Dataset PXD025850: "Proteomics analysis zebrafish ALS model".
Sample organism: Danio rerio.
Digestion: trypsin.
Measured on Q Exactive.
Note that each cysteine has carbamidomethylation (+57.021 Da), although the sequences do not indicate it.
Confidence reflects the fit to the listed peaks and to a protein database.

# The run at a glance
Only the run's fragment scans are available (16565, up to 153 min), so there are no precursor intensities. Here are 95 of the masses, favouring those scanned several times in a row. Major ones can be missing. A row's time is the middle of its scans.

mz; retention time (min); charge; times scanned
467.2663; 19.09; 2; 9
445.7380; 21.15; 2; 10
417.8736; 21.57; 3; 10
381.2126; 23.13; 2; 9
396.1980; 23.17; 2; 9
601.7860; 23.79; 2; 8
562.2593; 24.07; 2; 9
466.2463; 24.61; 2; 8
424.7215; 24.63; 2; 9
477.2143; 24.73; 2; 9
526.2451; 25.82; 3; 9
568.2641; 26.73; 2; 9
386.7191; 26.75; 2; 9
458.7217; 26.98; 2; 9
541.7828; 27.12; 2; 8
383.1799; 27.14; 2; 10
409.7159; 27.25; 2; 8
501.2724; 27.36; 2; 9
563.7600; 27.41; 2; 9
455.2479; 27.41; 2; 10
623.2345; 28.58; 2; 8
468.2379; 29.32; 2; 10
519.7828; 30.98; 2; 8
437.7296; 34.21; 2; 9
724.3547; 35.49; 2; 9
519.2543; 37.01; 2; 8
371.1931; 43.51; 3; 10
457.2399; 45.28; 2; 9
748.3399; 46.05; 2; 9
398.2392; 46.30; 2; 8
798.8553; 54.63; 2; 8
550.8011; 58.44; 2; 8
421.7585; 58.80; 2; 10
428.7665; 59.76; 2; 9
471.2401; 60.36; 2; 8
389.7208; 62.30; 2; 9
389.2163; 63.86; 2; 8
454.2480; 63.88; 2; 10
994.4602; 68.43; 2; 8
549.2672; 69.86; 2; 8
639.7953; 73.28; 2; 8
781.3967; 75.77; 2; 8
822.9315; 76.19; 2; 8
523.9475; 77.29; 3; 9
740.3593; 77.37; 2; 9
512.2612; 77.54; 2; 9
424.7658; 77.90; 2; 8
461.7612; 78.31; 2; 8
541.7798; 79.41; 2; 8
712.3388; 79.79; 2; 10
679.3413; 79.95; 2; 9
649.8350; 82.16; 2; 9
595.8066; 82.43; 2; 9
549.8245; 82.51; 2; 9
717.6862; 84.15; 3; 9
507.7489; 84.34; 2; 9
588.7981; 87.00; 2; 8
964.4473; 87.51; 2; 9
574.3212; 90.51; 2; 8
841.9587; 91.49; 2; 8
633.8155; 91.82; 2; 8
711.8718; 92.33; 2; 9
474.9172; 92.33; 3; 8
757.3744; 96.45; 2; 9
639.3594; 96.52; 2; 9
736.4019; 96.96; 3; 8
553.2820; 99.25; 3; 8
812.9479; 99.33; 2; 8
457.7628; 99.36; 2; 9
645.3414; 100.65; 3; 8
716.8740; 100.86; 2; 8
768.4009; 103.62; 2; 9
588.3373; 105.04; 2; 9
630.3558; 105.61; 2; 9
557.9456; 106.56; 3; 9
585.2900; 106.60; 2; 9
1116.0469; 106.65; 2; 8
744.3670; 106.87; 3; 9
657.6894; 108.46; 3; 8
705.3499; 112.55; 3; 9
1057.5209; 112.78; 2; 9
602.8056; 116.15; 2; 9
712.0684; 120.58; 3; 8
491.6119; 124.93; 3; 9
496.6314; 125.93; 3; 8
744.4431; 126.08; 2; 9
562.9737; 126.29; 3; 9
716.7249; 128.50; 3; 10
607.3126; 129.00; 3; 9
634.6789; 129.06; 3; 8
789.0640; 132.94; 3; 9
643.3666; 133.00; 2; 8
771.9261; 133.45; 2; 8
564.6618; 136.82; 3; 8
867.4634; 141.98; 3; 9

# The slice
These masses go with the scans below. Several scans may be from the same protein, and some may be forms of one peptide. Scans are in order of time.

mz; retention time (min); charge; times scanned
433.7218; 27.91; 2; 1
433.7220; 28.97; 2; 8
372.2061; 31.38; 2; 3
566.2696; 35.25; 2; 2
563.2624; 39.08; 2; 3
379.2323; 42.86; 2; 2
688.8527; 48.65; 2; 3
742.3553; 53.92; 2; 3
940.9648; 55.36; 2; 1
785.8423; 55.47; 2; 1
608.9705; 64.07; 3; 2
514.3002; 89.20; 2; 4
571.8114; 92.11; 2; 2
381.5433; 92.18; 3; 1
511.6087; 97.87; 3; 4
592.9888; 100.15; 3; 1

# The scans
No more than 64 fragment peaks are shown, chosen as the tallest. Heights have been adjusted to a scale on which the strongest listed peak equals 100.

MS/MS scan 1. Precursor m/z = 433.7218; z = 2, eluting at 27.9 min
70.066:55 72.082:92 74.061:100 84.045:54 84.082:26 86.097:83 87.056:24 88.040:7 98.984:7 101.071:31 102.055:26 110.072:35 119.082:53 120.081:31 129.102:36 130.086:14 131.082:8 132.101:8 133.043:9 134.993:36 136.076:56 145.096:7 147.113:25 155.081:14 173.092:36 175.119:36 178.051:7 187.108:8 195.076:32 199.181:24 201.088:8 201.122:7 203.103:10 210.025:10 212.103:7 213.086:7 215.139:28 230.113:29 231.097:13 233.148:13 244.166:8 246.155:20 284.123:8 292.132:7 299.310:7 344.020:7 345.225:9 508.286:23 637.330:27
Explained peaks: y1 +R 175.119; y2 +A 246.155; y3 +V 345.225; y4 +Y 508.286; y5 +E 637.330; b2 +TQ 230.113; b2-H2O 212.103; b2-NH3 213.086; a1 74.061; V immonium 72.082; E-H2O immonium 84.045; Q immonium 101.071; E immonium 102.055; Y immonium 136.076
Putative peptide: TQEYVAR
Probability correct: 98%
Protein: Alpha-L-fucosidase (fuca1.1, Q7ZW80)

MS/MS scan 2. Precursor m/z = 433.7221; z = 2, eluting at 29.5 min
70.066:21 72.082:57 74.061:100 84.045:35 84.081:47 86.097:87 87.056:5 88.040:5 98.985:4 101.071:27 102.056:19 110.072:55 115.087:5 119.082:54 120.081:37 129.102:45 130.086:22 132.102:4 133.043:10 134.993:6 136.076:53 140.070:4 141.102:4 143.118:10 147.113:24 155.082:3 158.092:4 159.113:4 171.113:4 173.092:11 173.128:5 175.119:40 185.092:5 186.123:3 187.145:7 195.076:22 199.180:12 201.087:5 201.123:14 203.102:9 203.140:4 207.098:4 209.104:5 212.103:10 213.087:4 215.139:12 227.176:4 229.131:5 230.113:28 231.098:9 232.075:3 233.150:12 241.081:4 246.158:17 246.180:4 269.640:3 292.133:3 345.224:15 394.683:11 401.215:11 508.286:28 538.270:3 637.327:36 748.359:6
The same precursor as scan 1, but 2 min later. The peaks in common include that scan's b2, y1, y2, y3, y4 and y5.
Explained peaks: y1 +R 175.119; y2 +A 246.158; y3 +V 345.224; y4 +Y 508.286; y5 +E 637.327; b2 +TQ 230.113; y1-NH3 158.092; y2-NH3 229.131; y6-NH3 748.359; b2-H2O 212.103; b2-NH3 213.087; a1 74.061; V immonium 72.082; E-H2O immonium 84.045; Q immonium 101.071; E immonium 102.056; Y immonium 136.076
Putative peptide: TQEYVAR
Probability correct: 99%
Protein: Alpha-L-fucosidase (fuca1.1, Q7ZW80)

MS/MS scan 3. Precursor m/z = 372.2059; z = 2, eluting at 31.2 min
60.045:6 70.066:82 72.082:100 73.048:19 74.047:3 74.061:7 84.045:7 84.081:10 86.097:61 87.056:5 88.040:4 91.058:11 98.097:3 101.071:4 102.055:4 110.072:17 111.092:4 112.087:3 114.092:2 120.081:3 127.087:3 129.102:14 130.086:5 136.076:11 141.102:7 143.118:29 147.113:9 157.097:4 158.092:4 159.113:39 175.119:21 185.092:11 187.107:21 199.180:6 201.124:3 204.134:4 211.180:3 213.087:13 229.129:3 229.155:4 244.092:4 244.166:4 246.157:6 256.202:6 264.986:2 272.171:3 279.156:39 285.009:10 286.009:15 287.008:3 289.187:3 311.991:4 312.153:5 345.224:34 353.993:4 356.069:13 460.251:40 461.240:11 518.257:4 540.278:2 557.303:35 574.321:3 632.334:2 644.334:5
Explained peaks: y1 +R 175.119; y2 +A 246.157; y3 +V 345.224; y4 +D 460.251; y5 +P 557.303; y5++ 279.156; y6 +S 644.334; b2 +VS 187.107; y1-NH3 158.092; y2-NH3 229.129; y5-NH3 540.278; a2 159.113; internal-SP-CO 157.097; internal-SP 185.092; internal-PD 213.087; internal-PDV 312.153; S immonium 60.045; P immonium 70.066; V immonium 72.082; D immonium 88.040; R-NH3 immonium 112.087
Putative peptide: VSPDVAR
Probability correct: 99%
Protein: Catalase (cat, A0A8M1PAV5)

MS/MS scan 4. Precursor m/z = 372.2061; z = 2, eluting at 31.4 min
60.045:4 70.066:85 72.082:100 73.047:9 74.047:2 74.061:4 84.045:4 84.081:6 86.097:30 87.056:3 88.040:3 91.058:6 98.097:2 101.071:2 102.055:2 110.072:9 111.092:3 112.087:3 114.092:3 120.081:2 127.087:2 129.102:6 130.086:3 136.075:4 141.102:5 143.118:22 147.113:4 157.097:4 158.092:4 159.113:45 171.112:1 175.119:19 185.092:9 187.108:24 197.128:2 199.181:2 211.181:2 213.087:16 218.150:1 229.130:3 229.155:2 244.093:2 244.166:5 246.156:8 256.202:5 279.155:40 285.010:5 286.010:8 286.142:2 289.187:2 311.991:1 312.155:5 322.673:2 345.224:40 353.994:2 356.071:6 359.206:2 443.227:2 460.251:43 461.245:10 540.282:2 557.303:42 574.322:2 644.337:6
Same precursor as scan 3 and at about the same time. Recurring here: scan 3's b2, y1, y2, y3, y4, y5, y5++ and y6.
Explained peaks: y1 +R 175.119; y2 +A 246.156; y3 +V 345.224; y4 +D 460.251; y5 +P 557.303; y5++ 279.155; y6 +S 644.337; y6++ 322.673; b2 +VS 187.108; y1-NH3 158.092; y2-NH3 229.130; y4-NH3 443.227; y5-NH3 540.282; a2 159.113; internal-VA-CO 143.118; internal-SP-CO 157.097; internal-VA 171.112; internal-SP 185.092; internal-PD 213.087; internal-DVA 286.142; internal-PDV 312.155; S immonium 60.045; P immonium 70.066; V immonium 72.082; D immonium 88.040; R-NH3 immonium 112.087
Putative peptide: VSPDVAR
Probability correct: 99%
Protein: Catalase (cat, A0A8M1PAV5)

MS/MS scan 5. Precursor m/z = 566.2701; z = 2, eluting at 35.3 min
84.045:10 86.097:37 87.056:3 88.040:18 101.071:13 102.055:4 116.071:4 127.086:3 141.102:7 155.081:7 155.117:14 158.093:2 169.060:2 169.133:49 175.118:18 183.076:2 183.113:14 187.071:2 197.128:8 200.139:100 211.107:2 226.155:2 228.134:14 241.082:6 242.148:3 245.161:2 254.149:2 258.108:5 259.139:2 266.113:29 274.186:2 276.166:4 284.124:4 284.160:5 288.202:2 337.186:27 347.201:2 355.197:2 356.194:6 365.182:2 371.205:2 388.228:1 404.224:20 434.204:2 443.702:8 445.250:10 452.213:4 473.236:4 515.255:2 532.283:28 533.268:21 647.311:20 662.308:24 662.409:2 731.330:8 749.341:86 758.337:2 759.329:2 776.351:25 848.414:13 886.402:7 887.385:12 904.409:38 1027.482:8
Explained peaks: y1 +R 175.118; y2 +T 276.166; y3 +A 347.201; y4 +G 404.224; y5 +E 533.268; y6 +E 662.308; y7 +S 749.341; y8 +V 848.414; y9++ +P 473.236; b2 +EG 187.071; b3 +P 284.124; y1-NH3 158.093; y2-NH3 259.139; y5-H2O 515.255; y7-H2O 731.330; b2-H2O 169.060; b3-H2O 266.113; b4-H2O 365.182; b5-H2O 452.213; a1 102.055; internal-GPV 254.149; internal-EGA 258.108; internal-PVS 284.160; E-H2O immonium 84.045
Putative peptide: EGPVSEEGATR
Probability correct: 99%
Protein: Caveolae-associated protein 4a (cavin4a, A1L260)

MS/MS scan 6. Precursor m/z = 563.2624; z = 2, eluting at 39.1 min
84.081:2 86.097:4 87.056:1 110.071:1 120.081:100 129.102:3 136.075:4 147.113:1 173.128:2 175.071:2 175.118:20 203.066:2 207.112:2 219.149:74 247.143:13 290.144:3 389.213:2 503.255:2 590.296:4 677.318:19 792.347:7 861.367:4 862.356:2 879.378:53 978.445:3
Explained peaks: y1 +R 175.118; y2 +D 290.144; y3 +V 389.213; y4 +N 503.255; y6 +SS 677.318; y7 +D 792.347; y8 +S 879.378; y9 +V 978.445; b2 +FV 247.143; y8-H2O 861.367; y8-NH3 862.356; a2 219.149; internal-SS 175.071; internal-SD 203.066; N immonium 87.056; F immonium 120.081
Putative peptide: FVSDSSNVDR
Probability correct: 99%
Protein: Suppressor of tumorigenicity 14 protein homolog (st14a, A0A8M1N8U6)

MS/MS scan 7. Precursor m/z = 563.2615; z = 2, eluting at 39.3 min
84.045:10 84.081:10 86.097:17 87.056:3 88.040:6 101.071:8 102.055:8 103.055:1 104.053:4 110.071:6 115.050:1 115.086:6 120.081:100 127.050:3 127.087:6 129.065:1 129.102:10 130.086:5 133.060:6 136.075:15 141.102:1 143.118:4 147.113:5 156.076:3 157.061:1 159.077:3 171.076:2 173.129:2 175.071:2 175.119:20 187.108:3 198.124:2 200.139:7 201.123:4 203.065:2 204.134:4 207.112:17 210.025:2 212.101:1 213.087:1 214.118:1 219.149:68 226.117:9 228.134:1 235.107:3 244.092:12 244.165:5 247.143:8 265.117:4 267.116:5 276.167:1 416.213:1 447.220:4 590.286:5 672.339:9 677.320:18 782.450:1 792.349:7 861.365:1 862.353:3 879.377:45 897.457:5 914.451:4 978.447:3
Same precursor as scan 6 and at about the same time. The peaks in common include that scan's b2, y1, y6, y7, y8 and y9.
Explained peaks: y1 +R 175.119; y5 590.286; y6 +S 677.320; y7 +D 792.349; y8 +S 879.377; y9 +V 978.447; b2 +FV 247.143; y8-H2O 861.365; y8-NH3 862.353; a2 219.149; internal-SS-H2O 157.061; internal-SS 175.071; internal-VS 187.108; internal-SD 203.065; internal-NV 214.118; N immonium 87.056; D immonium 88.040; F immonium 120.081
Putative peptide: FVSDSSNVDR
Probability correct: 99%
Protein: Suppressor of tumorigenicity 14 protein homolog (st14a, A0A8M1N8U6)

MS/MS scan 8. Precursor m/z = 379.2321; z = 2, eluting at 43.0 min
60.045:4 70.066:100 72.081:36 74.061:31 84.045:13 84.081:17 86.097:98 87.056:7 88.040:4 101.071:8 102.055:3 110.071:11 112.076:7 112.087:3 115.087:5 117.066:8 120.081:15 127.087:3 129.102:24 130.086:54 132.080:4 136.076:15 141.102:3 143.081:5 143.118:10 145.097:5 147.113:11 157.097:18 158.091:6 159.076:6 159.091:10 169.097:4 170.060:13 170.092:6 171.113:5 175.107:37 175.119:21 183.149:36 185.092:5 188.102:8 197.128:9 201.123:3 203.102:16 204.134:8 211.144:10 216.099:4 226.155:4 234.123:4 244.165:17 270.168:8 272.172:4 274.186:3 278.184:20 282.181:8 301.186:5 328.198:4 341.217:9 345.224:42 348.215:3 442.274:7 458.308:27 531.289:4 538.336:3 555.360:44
Explained peaks: y1 +R 175.119; y2 +V 274.186; y3 +A 345.224; y4 +I 458.308; y5 +P 555.360; y5++ 278.184; b2 +TT 203.102; y1-NH3 158.091; y3-NH3 328.198; y5-NH3 538.336; b2-H2O 185.092; a1 74.061; a2 175.107; internal-AV-CO 143.118; internal-AV 171.113; internal-PI-CO 183.149; internal-PI 211.144; internal-PIA 282.181; P immonium 70.066; V immonium 72.081; L/I immonium 86.097; R-NH3 immonium 112.087
Putative peptide: TTPIAVR
Probability correct: 95%
Protein: Catalase (cat, A0A8M1PAV5)

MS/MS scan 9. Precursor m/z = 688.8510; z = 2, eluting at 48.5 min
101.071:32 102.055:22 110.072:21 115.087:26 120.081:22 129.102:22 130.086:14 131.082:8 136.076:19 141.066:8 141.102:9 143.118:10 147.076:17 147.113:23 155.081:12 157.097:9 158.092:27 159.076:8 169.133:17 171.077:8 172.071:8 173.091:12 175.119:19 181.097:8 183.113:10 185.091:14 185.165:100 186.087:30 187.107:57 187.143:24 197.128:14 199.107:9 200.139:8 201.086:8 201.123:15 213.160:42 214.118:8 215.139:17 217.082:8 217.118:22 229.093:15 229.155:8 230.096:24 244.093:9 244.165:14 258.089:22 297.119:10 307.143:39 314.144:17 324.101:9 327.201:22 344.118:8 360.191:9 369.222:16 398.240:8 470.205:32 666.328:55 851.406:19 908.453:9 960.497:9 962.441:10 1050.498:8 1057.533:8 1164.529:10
Explained peaks: y1 +K 147.113; y2 +C 307.143; y3 +Y 470.205; y5 +PV 666.328; y7 +GQ 851.406; y9 +AQ 1050.498; b2 +LV 213.160; b3 +N 327.201; b4 +A 398.240; y1-H2O 129.102; y1-NH3 130.086; y8-NH3 962.441; a2 185.165; internal-NAQ 314.144; internal-PVY 360.191; Q immonium 101.071; Y immonium 136.076
Putative peptide: LVNAQGQPVYCK
Probability correct: 99%
Protein: Catalase (cat, A0A8M1PAV5)

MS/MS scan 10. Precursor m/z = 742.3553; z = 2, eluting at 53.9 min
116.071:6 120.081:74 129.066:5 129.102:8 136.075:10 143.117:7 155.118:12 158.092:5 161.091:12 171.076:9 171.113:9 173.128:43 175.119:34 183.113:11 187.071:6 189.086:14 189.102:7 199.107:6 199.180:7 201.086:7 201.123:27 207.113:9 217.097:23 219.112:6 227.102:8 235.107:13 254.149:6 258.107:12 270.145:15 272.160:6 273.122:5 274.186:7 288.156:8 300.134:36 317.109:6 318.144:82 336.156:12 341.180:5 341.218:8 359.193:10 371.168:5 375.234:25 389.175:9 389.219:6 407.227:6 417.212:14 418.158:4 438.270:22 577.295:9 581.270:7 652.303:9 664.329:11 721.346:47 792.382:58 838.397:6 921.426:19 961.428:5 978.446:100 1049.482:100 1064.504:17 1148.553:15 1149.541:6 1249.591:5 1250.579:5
Explained peaks: y1 +R 175.119; y2 +V 274.186; y3 +T 375.234; y5 +SD 577.295; y6 +S 664.329; y7 +G 721.346; y8 +A 792.382; y9 +E 921.426; y10 +G 978.446; y11 +A 1049.482; y12 +V 1148.553; y13 +T 1249.591; b2 +FS 235.107; b3 +T 336.156; y1-NH3 158.092; y10-NH3 961.428; b2-H2O 217.097; b3-H2O 318.144; b4-H2O 417.212; a2 207.113; internal-AG 129.066; internal-VA-CO 143.117; internal-ST-CO 161.091; internal-ST-H2O 171.076; internal-VA 171.113; internal-TV-CO 173.128; internal-TV-H2O 183.113; internal-GE 187.071; internal-ST 189.086; internal-EA 201.086; internal-TV 201.123; internal-TVA-H2O 254.149; internal-AGE 258.107; internal-STV-H2O 270.145; internal-TVA 272.160; internal-STV 288.156; internal-STVA 359.193; F immonium 120.081
Putative peptide: FSTVAGEAGSSDTVR
Probability correct: 99%
Protein: Catalase (cat, A0A8M1PAV5)

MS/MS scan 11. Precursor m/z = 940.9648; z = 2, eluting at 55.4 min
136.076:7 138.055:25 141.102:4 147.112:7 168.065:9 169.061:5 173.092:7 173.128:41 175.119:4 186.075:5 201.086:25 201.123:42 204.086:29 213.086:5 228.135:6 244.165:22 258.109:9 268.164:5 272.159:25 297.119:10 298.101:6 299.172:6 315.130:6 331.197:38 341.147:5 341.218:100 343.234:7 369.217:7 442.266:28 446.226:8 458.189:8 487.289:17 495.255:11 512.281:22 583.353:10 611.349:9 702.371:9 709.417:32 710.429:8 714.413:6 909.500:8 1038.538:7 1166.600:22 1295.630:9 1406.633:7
Explained peaks: y1 +K 147.112; y2 +P 244.165; y3 +P 341.218; y4 +T 442.266; y7 +PAV 709.417; y9 +AE 909.500; y10 +E 1038.538; y12 +GA 1166.600; y13 +E 1295.630; b2 +TV 201.123; b3 +A 272.159; a2 173.128; internal-AE-CO 173.092; internal-AE 201.086; internal-QE 258.109; internal-PAV 268.164; internal-EGQ-H2O 297.119; internal-EGQ 315.130
Putative peptide: TVAEGQEGAEAEPAVTPPK
Probability correct: 99%
Protein: Caveolae-associated protein 4a (cavin4a, A1L260)

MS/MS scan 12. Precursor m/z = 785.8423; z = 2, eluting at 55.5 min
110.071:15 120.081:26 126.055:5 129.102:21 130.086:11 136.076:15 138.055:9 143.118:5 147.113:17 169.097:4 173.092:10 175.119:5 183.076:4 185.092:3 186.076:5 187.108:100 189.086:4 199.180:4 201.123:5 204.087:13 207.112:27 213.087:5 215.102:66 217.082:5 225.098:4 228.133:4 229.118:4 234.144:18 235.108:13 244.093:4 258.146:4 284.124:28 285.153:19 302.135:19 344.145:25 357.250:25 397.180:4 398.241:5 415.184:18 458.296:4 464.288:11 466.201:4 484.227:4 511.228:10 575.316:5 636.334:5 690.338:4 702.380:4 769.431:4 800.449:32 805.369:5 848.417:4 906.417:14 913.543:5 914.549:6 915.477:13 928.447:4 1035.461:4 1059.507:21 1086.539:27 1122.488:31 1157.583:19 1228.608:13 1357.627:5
Explained peaks: y1 +K 147.113; y2 +S 234.144; y5 +QNV 575.316; y6 +D 690.338; y7 +D 805.369; y8 +T 906.417; y9 +E 1035.461; y10 +S 1122.488; b2 +DV 215.102; b3 +S 302.135; y1-H2O 129.102; y1-NH3 130.086; b3-H2O 284.124; a2 187.108; internal-SE-CO 189.086; internal-SF-CO 207.112; internal-SE 217.082; internal-SF 235.108; internal-DQ 244.093; F immonium 120.081
Putative peptide: DVSFSETDDQNVSK
Probability correct: 90%
Protein: Microtubule-associated protein 1A isoform X1 (map1aa, A0A8M1QUZ1)

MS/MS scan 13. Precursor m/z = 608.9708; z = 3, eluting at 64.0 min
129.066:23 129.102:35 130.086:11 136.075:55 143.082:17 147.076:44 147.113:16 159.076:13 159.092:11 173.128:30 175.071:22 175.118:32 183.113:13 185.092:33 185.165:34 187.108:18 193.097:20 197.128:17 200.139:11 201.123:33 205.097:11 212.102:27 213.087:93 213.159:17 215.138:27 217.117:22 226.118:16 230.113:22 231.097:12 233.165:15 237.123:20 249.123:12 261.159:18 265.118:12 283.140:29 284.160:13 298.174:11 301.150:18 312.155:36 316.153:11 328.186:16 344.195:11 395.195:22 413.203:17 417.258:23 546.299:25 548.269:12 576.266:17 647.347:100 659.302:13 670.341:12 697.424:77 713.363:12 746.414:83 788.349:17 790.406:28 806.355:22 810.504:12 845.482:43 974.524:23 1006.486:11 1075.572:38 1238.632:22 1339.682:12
Explained peaks: y1 +R 175.118; y3 +NK 417.258; y4 +E 546.299; y5 +T 647.347; y6 +V 746.414; y7 +V 845.482; y8 +E 974.524; y9 +T 1075.572; y10 +Y 1238.632; y11 +T 1339.682; y11++ 670.341; b2 +SS 175.071; a2 147.076; internal-PDV 312.155; internal-EVV 328.186; internal-PDVT 413.203; internal-PDVTY 576.266; Y immonium 136.075
Putative peptide: SSPDVTYTEVVTENKR
Probability correct: 99%
Protein: Caveolae-associated protein 4a (cavin4a, A1L260)

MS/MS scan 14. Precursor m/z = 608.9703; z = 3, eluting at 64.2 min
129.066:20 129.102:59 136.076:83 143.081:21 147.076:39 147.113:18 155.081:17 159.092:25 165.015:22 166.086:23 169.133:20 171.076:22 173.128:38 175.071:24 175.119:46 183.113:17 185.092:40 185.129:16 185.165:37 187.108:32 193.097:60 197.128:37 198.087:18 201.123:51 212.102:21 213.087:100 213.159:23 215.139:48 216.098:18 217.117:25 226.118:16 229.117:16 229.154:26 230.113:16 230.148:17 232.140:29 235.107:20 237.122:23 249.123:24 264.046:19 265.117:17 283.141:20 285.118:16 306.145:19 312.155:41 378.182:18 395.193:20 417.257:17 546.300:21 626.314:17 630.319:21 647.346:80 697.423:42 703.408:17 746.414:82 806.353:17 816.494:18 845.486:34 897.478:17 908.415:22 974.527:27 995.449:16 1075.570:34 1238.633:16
Same precursor as scan 13 and at about the same time. The peaks in common include scan 13's y3, y4, y5, y6, y7, y8, y9 and y10.
Explained peaks: y1 +R 175.119; y3 +NK 417.257; y4 +E 546.300; y5 +T 647.346; y6 +V 746.414; y7 +V 845.486; y8 +E 974.527; y9 +T 1075.570; y10 +Y 1238.633; b2 +SS 175.071; y5-NH3 630.319; a2 147.076; internal-PDV 312.155; Y immonium 136.076
Putative peptide: SSPDVTYTEVVTENKR
Probability correct: 99%
Protein: Caveolae-associated protein 4a (cavin4a, A1L260)

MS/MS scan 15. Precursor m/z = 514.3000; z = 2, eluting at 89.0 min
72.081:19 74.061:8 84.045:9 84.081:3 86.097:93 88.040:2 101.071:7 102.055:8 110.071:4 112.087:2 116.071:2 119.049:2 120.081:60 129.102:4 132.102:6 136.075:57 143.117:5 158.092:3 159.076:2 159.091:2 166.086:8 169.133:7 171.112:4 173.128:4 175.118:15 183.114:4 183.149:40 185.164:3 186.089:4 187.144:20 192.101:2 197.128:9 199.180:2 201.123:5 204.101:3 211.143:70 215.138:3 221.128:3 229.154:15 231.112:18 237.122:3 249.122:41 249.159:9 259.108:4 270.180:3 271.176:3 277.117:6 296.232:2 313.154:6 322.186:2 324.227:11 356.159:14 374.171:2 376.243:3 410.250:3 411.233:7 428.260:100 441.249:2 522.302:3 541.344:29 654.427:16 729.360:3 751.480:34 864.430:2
Explained peaks: y1 +R 175.118; y4 +PVG 428.260; y5 +I 541.344; y5++ 271.176; y6 +L 654.427; y7 +P 751.480; y7++ 376.243; b2 +EF 277.117; b3 +P 374.171; y1-NH3 158.092; y4-H2O 410.250; y4-NH3 411.233; b2-H2O 259.108; b3-H2O 356.159; a1 102.055; a2 249.122; internal-PV-CO 169.133; internal-PL-CO 183.149; internal-PV 197.128; internal-PL 211.143; internal-PLI 324.227; V immonium 72.081; E-H2O immonium 84.045; L/I immonium 86.097; R-NH3 immonium 112.087; F immonium 120.081
Putative peptide: EFPLIPVGR
Probability correct: 99%
Protein: Catalase (cat, A0A8M1PAV5)

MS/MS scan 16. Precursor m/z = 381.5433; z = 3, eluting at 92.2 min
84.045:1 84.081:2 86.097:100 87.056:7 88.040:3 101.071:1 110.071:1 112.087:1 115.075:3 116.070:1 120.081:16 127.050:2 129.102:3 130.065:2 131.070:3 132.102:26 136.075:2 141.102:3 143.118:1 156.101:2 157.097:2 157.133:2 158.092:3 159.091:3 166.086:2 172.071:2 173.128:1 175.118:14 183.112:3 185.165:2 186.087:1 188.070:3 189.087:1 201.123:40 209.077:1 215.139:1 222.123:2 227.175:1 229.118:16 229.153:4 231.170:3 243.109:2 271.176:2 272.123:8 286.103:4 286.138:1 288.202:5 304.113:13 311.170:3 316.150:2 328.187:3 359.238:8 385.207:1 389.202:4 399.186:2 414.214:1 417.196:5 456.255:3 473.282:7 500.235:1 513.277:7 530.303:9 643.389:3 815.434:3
Explained peaks: y1 +R 175.118; y2 +I 288.202; y3 +A 359.238; y4 +N 473.282; y5 +G 530.303; y6 +L 643.389; y8 +GD 815.434; b2 +DL 229.118; b3 +V 328.187; b4 +G 385.207; b5 +D 500.235; y1-NH3 158.092; y2-NH3 271.176; y4-NH3 456.255; y5-NH3 513.277; a1 88.040; a2 201.123; internal-VG-CO 129.102; internal-VG 157.097; internal-GN 172.071; internal-NA 186.087; internal-GNA 243.109; internal-VGD 272.123; internal-GDL 286.138; L/I immonium 86.097; N immonium 87.056; R-NH3 immonium 112.087
Putative peptide: DLVGDLGNAIR
Probability correct: 99%
Protein: Alpha-L-fucosidase (fuca1.1, Q7ZW80)

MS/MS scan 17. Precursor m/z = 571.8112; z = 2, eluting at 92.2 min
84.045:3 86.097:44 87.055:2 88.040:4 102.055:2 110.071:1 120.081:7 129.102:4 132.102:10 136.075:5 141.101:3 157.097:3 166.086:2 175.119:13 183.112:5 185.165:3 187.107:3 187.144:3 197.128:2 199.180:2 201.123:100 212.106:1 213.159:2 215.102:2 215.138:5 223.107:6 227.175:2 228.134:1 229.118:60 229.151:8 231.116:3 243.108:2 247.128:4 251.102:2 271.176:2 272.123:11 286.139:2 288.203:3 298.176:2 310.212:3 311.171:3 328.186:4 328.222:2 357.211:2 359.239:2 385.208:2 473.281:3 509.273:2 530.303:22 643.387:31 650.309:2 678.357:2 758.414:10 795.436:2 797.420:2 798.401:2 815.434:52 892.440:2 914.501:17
Same neutral mass as scan 16, at another charge and at about the same time. Shared peaks include scan 16's b4, y1, y2, y3, y4, y5, y6 and y8.
Explained peaks: y1 +R 175.119; y2 +I 288.203; y3 +A 359.239; y4 +N 473.281; y5 +G 530.303; y6 +L 643.387; y7 +D 758.414; y8 +G 815.434; y9 +V 914.501; b2 +DL 229.118; b3 +V 328.186; b4 +G 385.208; y2-NH3 271.176; y8-H2O 797.420; y8-NH3 798.401; a1 88.040; a2 201.123; a4 357.211; internal-VG-CO 129.102; internal-VG 157.097; internal-LV-CO 185.165; internal-LV 213.159; internal-GNA 243.108; internal-VGD 272.123; internal-GDL 286.139; L/I immonium 86.097; N immonium 87.055
Putative peptide: DLVGDLGNAIR
Probability correct: 99%
Protein: Alpha-L-fucosidase (fuca1.1, Q7ZW80)

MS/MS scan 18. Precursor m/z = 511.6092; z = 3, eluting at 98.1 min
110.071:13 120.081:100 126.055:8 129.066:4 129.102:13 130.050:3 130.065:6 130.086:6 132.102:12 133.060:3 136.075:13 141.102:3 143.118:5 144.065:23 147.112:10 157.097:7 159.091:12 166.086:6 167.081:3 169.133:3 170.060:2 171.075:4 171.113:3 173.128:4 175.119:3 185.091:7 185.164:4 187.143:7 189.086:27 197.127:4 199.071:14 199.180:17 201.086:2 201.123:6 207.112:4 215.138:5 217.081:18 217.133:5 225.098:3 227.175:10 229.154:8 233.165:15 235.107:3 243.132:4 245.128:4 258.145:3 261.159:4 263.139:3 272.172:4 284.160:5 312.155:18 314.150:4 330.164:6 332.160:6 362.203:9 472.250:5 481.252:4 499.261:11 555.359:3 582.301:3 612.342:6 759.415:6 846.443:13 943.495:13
Explained peaks: y1 +K 147.112; y3 +SQ 362.203; y4 +H 499.261; y5 +I 612.342; y6 +F 759.415; y7 +S 846.443; y8 +P 943.495; y8++ 472.250; b2 +DT 217.081; b3 +L 330.164; y1-H2O 129.102; y1-NH3 130.086; y2-NH3 258.145; y4-H2O 481.252; b2-H2O 199.071; b3-H2O 312.155; a2 189.086; internal-PS-CO 157.097; internal-PS-H2O 167.081; internal-PS 185.091; internal-TL-CO 187.143; internal-TL-H2O 197.127; internal-LL-CO 199.180; internal-SF-CO 207.112; internal-TL 215.138; internal-FP-CO 217.133; internal-HS 225.098; internal-LL 227.175; internal-LF-CO 233.165; internal-SF 235.107; internal-FP 245.128; internal-LF 261.159; internal-FPS-H2O 314.150; internal-FPS 332.160; internal-PSFIH 582.301; H immonium 110.071; F immonium 120.081
Putative peptide: DTLLFPSFIHSQK
Probability correct: 99%
Protein: Catalase (cat, A0A8M1PAV5)

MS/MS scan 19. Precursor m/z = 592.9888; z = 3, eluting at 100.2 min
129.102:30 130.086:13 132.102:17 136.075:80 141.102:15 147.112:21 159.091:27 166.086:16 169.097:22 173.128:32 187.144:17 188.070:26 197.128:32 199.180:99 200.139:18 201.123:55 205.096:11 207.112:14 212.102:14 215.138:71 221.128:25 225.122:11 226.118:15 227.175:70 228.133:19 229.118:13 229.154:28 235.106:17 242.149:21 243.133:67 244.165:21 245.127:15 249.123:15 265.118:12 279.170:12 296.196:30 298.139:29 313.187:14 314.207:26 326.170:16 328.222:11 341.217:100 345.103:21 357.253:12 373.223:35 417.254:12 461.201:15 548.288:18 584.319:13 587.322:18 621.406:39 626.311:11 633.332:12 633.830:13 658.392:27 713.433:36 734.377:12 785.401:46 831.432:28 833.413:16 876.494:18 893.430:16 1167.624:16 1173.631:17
Explained peaks: y1 +K 147.112; y2 +P 244.165; y3 +P 341.217; y6 +PFK 713.433; y7 +Y 876.494; y10 +PAE 1173.631; y10++ 587.322; b2 +IE 243.133; y1-H2O 129.102; y1-NH3 130.086; b2-H2O 225.122; a2 215.138; a3 328.222; internal-PAE 298.139; internal-PFK 373.223; internal-PAEY 461.201; Y immonium 136.075
Putative peptide: IEITFPAEYPFKPPK
Probability correct: 99%
Protein: a variant or close relative of E2 ubiquitin-conjugating enzyme (ube2l3b, A2BIR4)

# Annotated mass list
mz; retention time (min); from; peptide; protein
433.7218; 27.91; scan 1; TQEYVAR; fuca1.1
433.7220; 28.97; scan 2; TQEYVAR; fuca1.1
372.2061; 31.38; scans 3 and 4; VSPDVAR; cat
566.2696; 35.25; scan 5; EGPVSEEGATR; cavin4a
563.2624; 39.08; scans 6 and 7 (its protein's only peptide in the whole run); FVSDSSNVDR; st14a (rests on one peptide)
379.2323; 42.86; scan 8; TTPIAVR; cat
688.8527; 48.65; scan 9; LVNAQGQPVYCK; cat
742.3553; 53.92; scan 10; FSTVAGEAGSSDTVR; cat
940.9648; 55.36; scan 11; TVAEGQEGAEAEPAVTPPK; cavin4a
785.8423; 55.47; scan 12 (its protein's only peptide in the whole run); DVSFSETDDQNVSK; map1aa (rests on one peptide)
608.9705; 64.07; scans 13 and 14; SSPDVTYTEVVTENKR; cavin4a
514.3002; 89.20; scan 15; EFPLIPVGR; cat
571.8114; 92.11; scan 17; DLVGDLGNAIR; fuca1.1
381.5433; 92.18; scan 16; DLVGDLGNAIR; fuca1.1
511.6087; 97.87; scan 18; DTLLFPSFIHSQK; cat
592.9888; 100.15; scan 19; IEITFPAEYPFKPPK; a variant or close relative of ube2l3b

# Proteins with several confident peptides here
- Scans 1, 2, 16 and 17: 2 peptides of Alpha-L-fucosidase (fuca1.1, Q7ZW80). These scans cover residues 151-161 and 191-197 of its 451 residues.
- Scans 3, 4, 8, 9, 10, 15 and 18: 6 peptides of Catalase (cat, A0A8M1PAV5). These scans cover residues 106-127, 157-169, 222-233, 307-315 and 425-431 of its 526 residues.
- Scans 5, 11, 13 and 14: 3 peptides of Caveolae-associated protein 4a (cavin4a, A1L260). These scans cover residues 277-295 and 299-325 of its 329 residues.